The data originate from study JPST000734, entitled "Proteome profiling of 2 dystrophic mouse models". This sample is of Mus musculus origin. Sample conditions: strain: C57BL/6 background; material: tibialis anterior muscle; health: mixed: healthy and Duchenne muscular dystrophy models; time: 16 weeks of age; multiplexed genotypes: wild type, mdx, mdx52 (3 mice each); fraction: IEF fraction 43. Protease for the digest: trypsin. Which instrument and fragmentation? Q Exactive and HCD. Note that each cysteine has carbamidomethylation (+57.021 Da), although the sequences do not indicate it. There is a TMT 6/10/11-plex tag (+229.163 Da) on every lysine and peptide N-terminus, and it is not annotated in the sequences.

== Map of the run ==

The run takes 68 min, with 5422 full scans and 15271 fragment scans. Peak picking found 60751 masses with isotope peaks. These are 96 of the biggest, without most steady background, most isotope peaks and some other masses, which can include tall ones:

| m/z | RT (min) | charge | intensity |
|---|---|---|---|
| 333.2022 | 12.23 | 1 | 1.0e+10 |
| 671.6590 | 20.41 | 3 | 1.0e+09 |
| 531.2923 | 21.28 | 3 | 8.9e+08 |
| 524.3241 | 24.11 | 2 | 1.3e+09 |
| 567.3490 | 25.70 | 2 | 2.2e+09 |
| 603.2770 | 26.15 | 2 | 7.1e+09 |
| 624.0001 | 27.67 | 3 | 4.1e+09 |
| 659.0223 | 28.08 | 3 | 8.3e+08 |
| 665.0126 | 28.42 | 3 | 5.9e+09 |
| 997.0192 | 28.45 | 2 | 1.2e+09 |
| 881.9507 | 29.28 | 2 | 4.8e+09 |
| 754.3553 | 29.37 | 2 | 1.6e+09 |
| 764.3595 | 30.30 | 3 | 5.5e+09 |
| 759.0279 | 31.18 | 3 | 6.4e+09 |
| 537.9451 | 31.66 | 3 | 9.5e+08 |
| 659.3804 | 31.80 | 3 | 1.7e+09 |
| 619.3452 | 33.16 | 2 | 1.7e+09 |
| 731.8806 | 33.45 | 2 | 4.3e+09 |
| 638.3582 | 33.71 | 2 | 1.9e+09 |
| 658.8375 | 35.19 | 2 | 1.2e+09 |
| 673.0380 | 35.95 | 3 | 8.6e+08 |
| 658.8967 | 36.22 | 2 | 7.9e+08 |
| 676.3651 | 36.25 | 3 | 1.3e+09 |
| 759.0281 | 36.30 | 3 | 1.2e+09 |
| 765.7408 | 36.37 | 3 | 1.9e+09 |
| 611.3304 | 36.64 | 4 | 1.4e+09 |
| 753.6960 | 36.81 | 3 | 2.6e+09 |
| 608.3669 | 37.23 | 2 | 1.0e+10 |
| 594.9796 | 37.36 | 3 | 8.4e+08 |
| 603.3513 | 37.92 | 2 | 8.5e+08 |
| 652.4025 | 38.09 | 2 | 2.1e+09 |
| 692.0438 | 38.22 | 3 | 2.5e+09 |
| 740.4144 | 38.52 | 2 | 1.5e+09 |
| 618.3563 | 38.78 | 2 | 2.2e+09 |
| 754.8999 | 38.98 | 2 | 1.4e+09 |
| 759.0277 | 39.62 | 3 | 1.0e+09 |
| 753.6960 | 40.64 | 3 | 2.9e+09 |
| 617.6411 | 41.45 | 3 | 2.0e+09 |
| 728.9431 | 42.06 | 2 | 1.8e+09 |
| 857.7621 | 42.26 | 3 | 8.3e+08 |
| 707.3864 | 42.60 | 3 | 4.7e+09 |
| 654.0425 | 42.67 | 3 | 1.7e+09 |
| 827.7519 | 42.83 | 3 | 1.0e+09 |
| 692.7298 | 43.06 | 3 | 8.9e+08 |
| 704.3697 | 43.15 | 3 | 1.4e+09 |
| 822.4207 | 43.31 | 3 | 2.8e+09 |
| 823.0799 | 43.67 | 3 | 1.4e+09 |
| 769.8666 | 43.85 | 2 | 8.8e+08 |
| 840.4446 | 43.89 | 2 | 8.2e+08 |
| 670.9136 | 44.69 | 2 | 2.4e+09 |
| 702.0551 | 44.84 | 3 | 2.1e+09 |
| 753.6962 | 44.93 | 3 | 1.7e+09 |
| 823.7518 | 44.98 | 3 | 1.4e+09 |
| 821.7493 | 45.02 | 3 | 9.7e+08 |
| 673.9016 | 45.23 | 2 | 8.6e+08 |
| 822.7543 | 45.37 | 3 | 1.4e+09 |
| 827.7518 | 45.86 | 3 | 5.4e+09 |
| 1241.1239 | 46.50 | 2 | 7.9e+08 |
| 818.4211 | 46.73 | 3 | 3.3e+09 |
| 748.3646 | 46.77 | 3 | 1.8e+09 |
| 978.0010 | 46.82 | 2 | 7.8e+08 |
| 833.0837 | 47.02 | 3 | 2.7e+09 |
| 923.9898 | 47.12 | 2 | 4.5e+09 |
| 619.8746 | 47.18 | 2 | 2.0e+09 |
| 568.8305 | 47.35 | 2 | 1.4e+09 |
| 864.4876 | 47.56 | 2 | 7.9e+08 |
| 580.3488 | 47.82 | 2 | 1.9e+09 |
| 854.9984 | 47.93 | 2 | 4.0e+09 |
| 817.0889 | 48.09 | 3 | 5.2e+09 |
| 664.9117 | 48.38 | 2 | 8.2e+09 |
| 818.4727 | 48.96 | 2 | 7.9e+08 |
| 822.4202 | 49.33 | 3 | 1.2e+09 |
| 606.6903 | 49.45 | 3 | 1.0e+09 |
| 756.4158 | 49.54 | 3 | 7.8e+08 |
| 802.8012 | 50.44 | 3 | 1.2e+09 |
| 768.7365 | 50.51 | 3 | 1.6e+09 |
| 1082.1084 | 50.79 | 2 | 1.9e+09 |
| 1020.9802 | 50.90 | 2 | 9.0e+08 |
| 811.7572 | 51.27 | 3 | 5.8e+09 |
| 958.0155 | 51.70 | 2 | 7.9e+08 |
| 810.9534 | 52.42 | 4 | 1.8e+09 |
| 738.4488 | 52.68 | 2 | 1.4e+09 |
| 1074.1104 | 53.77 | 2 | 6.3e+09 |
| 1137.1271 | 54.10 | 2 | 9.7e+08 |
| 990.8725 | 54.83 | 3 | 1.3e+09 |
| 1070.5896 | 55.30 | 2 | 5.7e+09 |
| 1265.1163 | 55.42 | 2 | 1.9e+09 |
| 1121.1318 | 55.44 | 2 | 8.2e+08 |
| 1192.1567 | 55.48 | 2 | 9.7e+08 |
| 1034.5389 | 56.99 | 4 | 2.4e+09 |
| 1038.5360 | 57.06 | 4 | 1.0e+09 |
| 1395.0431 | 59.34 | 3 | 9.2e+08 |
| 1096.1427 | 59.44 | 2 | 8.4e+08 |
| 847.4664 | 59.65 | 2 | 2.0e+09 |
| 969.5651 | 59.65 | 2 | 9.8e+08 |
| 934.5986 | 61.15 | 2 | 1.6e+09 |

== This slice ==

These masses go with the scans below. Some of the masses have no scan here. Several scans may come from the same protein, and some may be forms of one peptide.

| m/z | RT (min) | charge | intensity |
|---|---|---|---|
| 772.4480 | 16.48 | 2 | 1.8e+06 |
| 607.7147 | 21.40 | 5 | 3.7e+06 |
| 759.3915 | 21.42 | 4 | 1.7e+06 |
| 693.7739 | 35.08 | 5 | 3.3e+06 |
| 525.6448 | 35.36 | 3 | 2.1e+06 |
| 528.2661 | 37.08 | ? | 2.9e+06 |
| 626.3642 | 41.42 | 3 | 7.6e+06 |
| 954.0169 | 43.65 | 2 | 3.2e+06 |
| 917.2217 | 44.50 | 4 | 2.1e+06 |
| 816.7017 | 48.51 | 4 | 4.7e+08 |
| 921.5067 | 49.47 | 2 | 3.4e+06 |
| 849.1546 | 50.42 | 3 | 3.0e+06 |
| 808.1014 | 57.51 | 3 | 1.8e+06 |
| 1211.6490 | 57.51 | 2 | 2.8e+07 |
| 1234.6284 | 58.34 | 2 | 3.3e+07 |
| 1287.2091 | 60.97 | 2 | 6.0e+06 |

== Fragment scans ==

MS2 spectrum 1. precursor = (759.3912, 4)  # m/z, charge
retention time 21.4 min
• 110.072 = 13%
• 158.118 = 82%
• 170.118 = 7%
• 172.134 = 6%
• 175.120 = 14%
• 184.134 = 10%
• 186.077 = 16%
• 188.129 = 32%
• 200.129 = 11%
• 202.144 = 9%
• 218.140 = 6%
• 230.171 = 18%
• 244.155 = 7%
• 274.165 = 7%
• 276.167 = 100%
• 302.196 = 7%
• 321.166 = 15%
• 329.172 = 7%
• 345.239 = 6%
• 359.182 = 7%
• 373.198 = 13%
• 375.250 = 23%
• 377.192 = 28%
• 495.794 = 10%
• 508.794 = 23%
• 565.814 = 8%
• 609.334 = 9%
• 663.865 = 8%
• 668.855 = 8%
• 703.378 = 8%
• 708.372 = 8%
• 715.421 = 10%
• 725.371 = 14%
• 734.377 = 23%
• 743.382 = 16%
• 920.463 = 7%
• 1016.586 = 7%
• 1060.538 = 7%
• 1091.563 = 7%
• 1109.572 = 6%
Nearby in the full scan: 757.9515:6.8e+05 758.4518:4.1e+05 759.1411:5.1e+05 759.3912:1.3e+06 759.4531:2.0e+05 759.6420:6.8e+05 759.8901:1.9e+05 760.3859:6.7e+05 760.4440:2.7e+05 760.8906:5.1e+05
Matched peaks:
175.120,y1 +R
276.167,y2 +T
495.794,y6++
1016.586,b5
508.794,b5++
565.814,b6++ +N
609.334,b7++ +S
668.855,b8-H2O++
715.421,int. DLEK
110.072,imm(H)
230.171,cleaved tag
Proposed peptide: KQGEDNSHTQDTEDLEKDTR as its M+1 isotope
Posterior probability: 90%
Protein: Protein LYRIC (Mtdh, Q80WJ7)

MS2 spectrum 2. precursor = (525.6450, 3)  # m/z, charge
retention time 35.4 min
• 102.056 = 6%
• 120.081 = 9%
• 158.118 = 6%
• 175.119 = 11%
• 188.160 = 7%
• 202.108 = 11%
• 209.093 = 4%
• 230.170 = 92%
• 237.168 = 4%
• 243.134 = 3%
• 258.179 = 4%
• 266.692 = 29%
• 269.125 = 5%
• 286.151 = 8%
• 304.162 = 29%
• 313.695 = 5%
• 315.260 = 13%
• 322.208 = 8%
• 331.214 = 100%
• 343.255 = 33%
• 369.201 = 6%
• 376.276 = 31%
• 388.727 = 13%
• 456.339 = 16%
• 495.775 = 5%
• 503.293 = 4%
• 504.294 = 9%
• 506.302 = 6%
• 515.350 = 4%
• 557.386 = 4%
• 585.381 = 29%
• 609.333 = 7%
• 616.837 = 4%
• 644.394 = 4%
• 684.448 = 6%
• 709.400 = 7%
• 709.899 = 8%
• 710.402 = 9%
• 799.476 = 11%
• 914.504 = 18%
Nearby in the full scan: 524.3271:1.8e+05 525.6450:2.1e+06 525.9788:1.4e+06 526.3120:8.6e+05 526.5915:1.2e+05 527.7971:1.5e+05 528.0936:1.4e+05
Matched peaks:
376.276,y1 +K
266.692,y2++ +R
331.214,y3++ +E
388.727,y4++ +D
495.775,y6++ +VD
616.837,y8++ +IE
343.255,b1 +L
456.339,b2 +I
585.381,b3 +E
684.448,b4 +V
799.476,b5 +D
914.504,b6 +D
515.350,y2-NH3
258.179,y2-NH3++
644.394,y3-NH3
322.208,y3-H2O++
315.260,a1
557.386,a3
243.134,int. IE
286.151,int. ER
102.056,imm(E)
230.170,cleaved tag
Proposed peptide: LIEVDDERK
Posterior probability: 99%
Protein: Small ribosomal subunit protein eS6 (Rps6, P62754)

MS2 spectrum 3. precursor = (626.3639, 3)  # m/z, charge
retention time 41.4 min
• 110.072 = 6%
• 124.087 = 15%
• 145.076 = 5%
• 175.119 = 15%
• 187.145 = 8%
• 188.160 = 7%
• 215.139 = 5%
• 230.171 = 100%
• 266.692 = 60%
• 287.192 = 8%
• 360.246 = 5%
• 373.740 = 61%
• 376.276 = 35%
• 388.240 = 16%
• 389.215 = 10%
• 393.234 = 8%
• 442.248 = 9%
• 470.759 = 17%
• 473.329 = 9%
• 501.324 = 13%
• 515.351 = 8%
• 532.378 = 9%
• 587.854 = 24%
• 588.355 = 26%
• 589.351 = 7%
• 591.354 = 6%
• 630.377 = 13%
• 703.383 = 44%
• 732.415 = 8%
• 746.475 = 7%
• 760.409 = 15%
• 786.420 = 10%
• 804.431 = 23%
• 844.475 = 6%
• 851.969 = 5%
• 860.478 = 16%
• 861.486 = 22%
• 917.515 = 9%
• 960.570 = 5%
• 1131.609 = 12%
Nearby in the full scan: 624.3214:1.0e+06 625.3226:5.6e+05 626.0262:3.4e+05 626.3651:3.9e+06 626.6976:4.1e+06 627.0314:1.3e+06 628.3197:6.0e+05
Matched peaks:
376.276,y1 +K
532.378,y2 +R
266.692,y2++
746.475,y4 +VD
373.740,y4++
960.570,y6 +VD
587.854,y8++ +TI
287.192,b1 +G
388.240,b2 +T
501.324,b3 +I
588.355,b4 +S
703.383,b5 +D
804.431,b6 +T
917.515,b7 +I
1131.609,b9 +VD
515.351,y2-NH3
630.377,y3-NH3
844.475,y5-NH3
786.420,b6-H2O
360.246,a2
473.329,a3
187.145,int. TI-CO
215.139,int. TI
230.171,cleaved tag
Proposed peptide: GTISDTIVDVDRK
Posterior probability: 99%
Protein: Dehydrogenase/reductase SDR family member 7B (Dhrs7b, Q99J47)

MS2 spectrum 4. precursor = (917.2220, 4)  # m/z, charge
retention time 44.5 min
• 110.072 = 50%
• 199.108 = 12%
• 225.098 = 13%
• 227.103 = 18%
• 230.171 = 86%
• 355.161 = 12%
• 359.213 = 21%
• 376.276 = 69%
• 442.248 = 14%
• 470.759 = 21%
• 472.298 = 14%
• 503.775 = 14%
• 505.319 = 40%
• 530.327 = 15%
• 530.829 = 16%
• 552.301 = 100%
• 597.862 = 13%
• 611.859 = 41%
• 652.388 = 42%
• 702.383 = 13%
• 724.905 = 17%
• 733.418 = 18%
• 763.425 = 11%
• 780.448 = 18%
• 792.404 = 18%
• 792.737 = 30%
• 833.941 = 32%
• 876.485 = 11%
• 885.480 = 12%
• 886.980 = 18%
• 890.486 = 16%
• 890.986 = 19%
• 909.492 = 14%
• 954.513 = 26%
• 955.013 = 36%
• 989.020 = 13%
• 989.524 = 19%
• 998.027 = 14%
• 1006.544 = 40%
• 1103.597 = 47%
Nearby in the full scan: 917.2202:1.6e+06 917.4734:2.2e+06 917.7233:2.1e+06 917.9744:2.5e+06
Matched peaks:
376.276,y1 +K
505.319,y2 +E
652.388,y3 +F
780.448,y4 +Q
909.492,y5 +E
1006.544,y6 +P
503.775,y6++
1103.597,y7 +P
552.301,y7++
359.213,b1 +E
472.298,b2 +I
702.383,b4 +TE
530.327,b5++ +K
611.859,b6++ +Y
724.905,b8++ +PE
833.941,b9++ +W(diox)
890.486,b10++ +L
954.513,b11++ +Q
998.027,b12++ +S
792.404,b15+++ +HQD
763.425,y4-NH3
989.524,y6-NH3
989.020,b12-H2O++
199.108,int. TP
225.098,int. SH
227.103,int. PE
355.161,int. PEQ
110.072,imm(H)
230.171,cleaved tag
530.829,b5++ isotope
792.737,b15+++ isotope
890.986,b10++ isotope
955.013,b11++ isotope
Proposed peptide: EITEKYPEW(diox)LQSHQDSTPPEQFEK
Posterior probability: 90%
Protein: Peroxisomal biogenesis factor 19 (Pex19, Q8VCI5)

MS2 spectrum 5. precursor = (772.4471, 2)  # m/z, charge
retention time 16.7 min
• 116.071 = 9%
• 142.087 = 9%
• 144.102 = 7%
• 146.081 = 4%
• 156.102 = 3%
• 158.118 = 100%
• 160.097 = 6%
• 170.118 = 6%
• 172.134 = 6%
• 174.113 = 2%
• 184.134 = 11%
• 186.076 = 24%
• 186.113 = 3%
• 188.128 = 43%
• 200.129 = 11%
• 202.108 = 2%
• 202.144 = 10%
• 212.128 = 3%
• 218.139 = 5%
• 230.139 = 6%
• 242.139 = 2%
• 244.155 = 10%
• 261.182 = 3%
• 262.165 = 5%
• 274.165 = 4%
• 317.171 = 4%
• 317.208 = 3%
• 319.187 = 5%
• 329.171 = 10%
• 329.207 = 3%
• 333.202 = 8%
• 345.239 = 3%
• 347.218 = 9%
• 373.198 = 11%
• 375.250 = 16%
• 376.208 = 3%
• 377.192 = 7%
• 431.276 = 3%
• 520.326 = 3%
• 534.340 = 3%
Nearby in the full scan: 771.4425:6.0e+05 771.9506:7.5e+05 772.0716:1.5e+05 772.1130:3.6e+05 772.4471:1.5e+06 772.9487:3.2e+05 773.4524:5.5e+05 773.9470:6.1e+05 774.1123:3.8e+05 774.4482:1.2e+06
Matched peaks: nothing assigned
Proposed peptide: no confident match

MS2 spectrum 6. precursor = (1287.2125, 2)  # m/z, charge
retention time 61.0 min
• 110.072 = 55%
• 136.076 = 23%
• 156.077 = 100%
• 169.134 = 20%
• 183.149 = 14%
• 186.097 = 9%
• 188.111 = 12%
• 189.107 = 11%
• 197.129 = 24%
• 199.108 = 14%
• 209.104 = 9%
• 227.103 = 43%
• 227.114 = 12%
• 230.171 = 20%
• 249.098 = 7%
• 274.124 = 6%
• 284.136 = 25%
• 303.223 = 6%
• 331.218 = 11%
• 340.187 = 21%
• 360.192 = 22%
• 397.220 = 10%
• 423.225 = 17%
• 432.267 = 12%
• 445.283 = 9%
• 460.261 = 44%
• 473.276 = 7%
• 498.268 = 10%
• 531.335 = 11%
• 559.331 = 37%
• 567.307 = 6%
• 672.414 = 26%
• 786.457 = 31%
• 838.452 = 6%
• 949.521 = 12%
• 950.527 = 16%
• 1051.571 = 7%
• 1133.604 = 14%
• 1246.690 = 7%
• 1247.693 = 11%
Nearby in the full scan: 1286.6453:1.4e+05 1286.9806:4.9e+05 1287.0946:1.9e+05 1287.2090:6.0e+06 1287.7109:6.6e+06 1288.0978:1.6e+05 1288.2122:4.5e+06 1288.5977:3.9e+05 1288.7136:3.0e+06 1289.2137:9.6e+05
Matched peaks:
156.077,y1 +H
227.114,y2 +A
284.136,y3 +G
397.220,y4 +I
498.268,y5 +T
950.527,y9
331.218,b1 +T
460.261,b2 +E
559.331,b3 +V
672.414,b4 +L
786.457,b5 +N
949.521,b6 +Y
209.104,y2-H2O
1133.604,b8-H2O
1246.690,b9-H2O
303.223,a1
432.267,a2
531.335,a3
169.134,int. PV-CO
197.129,int. PV
199.108,int. PE-CO
227.103,int. PE
340.187,int. LPE
360.192,int. PVY
473.276,int. IPVY
110.072,imm(H)
136.076,imm(Y)
230.171,cleaved tag
1247.693,b9-H2O isotope
Proposed peptide: TEVLNYTTIPVYLPEITIGAH
Posterior probability: 99%
Protein: NADH dehydrogenase [ubiquinone] 1 alpha subcomplex subunit 10, mitochondrial (Ndufa10, Q99LC3)

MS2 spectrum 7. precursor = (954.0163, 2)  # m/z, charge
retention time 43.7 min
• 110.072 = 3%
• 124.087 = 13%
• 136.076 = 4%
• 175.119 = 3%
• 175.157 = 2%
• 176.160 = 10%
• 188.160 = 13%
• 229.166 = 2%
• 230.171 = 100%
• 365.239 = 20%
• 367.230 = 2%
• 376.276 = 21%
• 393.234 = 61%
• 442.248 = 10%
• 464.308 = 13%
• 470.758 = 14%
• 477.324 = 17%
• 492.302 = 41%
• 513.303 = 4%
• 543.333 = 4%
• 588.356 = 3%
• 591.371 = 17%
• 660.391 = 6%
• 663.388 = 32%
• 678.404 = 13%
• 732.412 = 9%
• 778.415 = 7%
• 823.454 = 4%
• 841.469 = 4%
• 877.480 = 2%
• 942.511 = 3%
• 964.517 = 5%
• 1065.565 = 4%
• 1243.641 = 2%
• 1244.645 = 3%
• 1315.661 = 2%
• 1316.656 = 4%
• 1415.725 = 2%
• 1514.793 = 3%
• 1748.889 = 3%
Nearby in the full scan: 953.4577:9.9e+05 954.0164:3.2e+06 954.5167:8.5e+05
Matched peaks:
376.276,y1 +K
477.324,y2 +T
663.388,y4 +GE
778.415,y5 +D
877.480,y6 +V
964.517,y7 +S
1065.565,y8 +T
1315.661,y10 +SY
393.234,b1 +Y
492.302,b2 +V
591.371,b3 +V
678.404,b4 +S
841.469,b5 +Y
942.511,b6 +T
1243.641,b9 +SVD
588.356,y3-H2O
660.391,b4-H2O
823.454,b5-H2O
365.239,a1
464.308,a2
136.076,imm(Y)
230.171,cleaved tag
1244.645,b9 isotope
1316.656,y10 isotope
Proposed peptide: YVVSYTSVDGETK as its M+1 isotope
Posterior probability: 99%
Protein: Tenascin-N (Tnn, Q80Z71)

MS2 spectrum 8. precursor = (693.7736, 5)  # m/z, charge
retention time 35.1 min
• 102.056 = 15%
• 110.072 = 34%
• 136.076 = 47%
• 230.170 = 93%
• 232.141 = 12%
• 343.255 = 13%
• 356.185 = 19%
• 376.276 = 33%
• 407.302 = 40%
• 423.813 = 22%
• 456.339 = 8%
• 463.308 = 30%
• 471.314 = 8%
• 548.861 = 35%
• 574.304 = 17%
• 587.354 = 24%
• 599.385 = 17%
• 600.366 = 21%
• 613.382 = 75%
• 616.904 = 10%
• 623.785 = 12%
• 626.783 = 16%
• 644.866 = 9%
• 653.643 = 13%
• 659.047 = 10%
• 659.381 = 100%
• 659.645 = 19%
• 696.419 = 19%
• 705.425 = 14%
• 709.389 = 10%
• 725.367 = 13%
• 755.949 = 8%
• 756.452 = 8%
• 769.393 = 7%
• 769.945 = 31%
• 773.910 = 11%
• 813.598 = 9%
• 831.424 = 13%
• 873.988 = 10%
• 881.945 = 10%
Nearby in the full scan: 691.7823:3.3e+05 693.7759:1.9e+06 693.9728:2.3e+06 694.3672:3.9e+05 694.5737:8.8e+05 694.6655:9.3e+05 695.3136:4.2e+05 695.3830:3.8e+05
Matched peaks:
376.276,y1 +K
463.308,y2 +S
600.366,y3 +H
587.354,y6++ +TKD
644.866,y7++ +D
709.389,y8++ +E
773.910,y9++ +E
831.424,y10++ +D
881.945,y11++ +T
343.255,b1 +L
456.339,b2 +L
813.598,b3 +K
407.302,b3++
548.861,b6++ +PGE
613.382,b7++ +E
705.425,b9++ +PS
769.945,b10++ +E
696.419,b9-H2O++
102.056,imm(E)
110.072,imm(H)
136.076,imm(Y)
230.170,cleaved tag
Proposed peptide: LLKPGEEPSEYTDEEDTKDHSK as its M+1 isotope
Posterior probability: 99%
Protein: Membrane-associated progesterone receptor component 2 (Pgrmc2, Q80UU9)

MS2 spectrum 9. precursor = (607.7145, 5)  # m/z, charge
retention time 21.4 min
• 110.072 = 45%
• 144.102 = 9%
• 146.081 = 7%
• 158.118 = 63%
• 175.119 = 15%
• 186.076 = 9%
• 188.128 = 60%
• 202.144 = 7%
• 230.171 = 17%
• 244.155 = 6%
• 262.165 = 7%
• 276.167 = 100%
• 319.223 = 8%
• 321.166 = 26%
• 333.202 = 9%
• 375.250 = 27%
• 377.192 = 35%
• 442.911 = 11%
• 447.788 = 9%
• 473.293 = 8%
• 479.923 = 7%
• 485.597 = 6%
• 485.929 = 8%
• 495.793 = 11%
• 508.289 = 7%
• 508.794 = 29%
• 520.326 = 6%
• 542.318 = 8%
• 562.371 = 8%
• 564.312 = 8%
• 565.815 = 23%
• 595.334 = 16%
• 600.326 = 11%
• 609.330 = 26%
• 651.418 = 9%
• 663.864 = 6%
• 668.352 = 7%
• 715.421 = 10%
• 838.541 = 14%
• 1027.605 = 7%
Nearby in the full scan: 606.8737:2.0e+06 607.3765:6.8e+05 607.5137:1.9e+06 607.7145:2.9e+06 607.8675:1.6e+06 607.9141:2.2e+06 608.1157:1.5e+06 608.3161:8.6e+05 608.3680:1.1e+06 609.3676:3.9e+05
Matched peaks:
175.119,y1 +R
276.167,y2 +T
495.793,y6++
668.352,y9++ +TED
508.794,b5++
565.815,b6++ +N
609.330,b7++ +S
485.929,b9+++ +HT
600.326,b7-H2O++
715.421,int. DLEK
110.072,imm(H)
230.171,cleaved tag
Proposed peptide: KQGEDNSHTQDTEDLEKDTR as its M+1 isotope
Posterior probability: 90%
Protein: Protein LYRIC (Mtdh, Q80WJ7)

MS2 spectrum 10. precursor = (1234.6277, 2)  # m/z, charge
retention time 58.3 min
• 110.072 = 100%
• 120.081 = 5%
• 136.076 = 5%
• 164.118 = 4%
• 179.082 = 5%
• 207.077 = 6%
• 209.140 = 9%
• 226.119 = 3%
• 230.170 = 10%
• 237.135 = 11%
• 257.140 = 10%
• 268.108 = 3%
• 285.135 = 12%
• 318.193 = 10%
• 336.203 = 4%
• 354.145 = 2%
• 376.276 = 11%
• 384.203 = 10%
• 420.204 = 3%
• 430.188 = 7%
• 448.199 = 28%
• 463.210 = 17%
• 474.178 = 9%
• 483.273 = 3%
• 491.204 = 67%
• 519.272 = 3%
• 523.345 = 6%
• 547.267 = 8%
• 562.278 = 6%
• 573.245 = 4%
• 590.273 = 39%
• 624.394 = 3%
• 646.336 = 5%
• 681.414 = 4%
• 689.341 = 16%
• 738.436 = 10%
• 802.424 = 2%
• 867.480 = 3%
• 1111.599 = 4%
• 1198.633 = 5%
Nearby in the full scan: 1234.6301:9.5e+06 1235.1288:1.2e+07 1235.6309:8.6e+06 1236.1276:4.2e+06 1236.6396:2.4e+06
Matched peaks:
376.276,y1 +K
689.341,b4
802.424,b5 +L
738.436,b5-CH4SO
230.170,cleaved tag
Proposed peptide: SPM(ox)QLAQM(ox)PCVIVECSK
Posterior probability: 45%
Could also be: MADSETFISLEECRGHK (confidence 5%); something unlisted (confidence 50%)
The fragments do not clearly separate these candidates.
Protein: Phosphatidylinositol 4-kinase type 2-beta (Pi4k2b, Q8CBQ5), if the peptide is right

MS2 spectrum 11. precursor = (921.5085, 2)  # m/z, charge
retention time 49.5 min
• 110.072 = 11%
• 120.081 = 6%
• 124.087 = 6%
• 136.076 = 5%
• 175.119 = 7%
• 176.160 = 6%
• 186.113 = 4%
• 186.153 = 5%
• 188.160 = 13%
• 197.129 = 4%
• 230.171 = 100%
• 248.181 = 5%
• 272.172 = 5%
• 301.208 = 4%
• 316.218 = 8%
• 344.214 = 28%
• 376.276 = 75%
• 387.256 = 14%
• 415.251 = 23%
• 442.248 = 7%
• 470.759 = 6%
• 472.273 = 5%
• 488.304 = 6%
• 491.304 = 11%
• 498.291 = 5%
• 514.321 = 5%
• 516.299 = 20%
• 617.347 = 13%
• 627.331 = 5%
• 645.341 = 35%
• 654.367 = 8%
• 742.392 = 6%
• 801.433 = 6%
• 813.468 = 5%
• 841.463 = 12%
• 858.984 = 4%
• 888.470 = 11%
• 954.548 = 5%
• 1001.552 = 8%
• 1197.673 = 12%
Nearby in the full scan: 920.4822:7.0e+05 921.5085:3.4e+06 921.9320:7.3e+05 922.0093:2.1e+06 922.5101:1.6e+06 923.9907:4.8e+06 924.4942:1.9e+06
Matched peaks:
376.276,y1 +K
491.304,y2 +D
654.367,y3 +Y
801.433,y4 +F
888.470,y5 +S
1001.552,y6 +I
1197.673,y8 +PV
344.214,b1 +N
415.251,b2 +A
516.299,b3 +T
645.341,b4 +E
742.392,b5 +P
841.463,b6 +V
954.548,b7 +I
498.291,b3-H2O
627.331,b4-H2O
316.218,a1
387.256,a2
488.304,a3
617.347,a4
813.468,a6
197.129,int. PV
120.081,imm(F)
136.076,imm(Y)
230.171,cleaved tag
Proposed peptide: NATEPVISFYDK
Posterior probability: 99%
Protein: Adenylate kinase isoenzyme 1 (Ak1, Q9R0Y5)

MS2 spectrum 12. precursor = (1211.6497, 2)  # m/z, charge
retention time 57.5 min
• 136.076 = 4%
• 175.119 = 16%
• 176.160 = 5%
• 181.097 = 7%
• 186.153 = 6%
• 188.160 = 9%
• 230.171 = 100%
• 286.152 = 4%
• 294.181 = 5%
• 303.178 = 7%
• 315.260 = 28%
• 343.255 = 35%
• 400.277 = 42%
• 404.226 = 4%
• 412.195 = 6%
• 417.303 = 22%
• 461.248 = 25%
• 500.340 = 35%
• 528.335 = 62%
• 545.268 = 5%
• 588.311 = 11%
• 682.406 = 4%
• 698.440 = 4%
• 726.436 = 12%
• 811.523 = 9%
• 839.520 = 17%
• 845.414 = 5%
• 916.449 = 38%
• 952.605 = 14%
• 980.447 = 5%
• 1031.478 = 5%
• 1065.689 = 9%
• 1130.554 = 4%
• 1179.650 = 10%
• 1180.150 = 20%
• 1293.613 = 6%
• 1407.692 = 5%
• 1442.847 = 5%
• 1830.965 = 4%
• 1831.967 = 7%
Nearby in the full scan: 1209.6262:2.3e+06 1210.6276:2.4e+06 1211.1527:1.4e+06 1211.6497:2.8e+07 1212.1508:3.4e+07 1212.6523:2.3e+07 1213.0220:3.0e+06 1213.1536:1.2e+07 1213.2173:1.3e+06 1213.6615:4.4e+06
Matched peaks:
175.119,y1 +R
303.178,y2 +Q
404.226,y3 +T
980.447,y9
343.255,b1 +I
400.277,b2 +G
528.335,b3 +Q
726.436,b5 +PT
839.520,b6 +L
952.605,b7 +L
1065.689,b8 +L
1442.847,b11 +YVD
286.152,y2-NH3
588.311,y5-CH4SO
845.414,y8-CH4SO
916.449,y9-CH4SO
1031.478,y10-CH4SO
1293.613,y12-CH4SO
1830.965,y17-CH4SO
315.260,a1
500.340,a3
698.440,a5
811.523,a6
1179.650,precursor-CH4SO++
136.076,imm(Y)
230.171,cleaved tag
1180.150,precursor-CH4SO++ isotope
1831.967,y17-CH4SO isotope
Proposed peptide: IGQPTLLLYVDAGAETM(ox)TQR
Posterior probability: 99%
Protein: Adenylate kinase isoenzyme 1 (Ak1, Q9R0Y5)

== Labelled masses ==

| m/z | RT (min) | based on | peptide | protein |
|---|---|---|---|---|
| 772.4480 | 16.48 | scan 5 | unknown | - |
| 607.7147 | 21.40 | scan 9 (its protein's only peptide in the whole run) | KQGEDNSHTQDTEDLEKDTR as its M+1 isotope | Mtdh (rests on one peptide) |
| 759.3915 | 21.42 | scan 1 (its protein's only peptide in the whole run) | KQGEDNSHTQDTEDLEKDTR as its M+1 isotope | Mtdh (rests on one peptide) |
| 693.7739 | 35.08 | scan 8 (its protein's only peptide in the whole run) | LLKPGEEPSEYTDEEDTKDHSK as its M+1 isotope | Pgrmc2 (rests on one peptide) |
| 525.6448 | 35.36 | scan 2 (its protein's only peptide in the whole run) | LIEVDDERK | Rps6 (rests on one peptide) |
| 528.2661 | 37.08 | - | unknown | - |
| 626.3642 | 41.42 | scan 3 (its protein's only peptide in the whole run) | GTISDTIVDVDRK | Dhrs7b (rests on one peptide) |
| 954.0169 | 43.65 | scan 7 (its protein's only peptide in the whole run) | YVVSYTSVDGETK as its M+1 isotope | Tnn (rests on one peptide) |
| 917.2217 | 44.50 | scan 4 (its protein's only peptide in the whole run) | EITEKYPEW(diox)LQSHQDSTPPEQFEK | Pex19 (rests on one peptide) |
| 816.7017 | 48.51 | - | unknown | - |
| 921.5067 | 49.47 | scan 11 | NATEPVISFYDK | Ak1 |
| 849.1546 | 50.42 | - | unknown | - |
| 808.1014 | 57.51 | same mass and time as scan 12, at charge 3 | IGQPTLLLYVDAGAETM(ox)TQR | Ak1 |
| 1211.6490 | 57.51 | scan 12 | IGQPTLLLYVDAGAETM(ox)TQR | Ak1 |
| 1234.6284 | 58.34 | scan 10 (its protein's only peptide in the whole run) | SPM(ox)QLAQM(ox)PCVIVECSK (only a guess) | Pi4k2b, if the peptide is right (rests on one peptide) |
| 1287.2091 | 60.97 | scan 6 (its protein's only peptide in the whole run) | TEVLNYTTIPVYLPEITIGAH | Ndufa10 (rests on one peptide) |

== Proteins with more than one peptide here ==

- Scans 11 and 12: 2 peptides of Adenylate kinase isoenzyme 1 (Ak1, Q9R0Y5). These scans cover residues 109-128 and 155-166 of its 194 residues.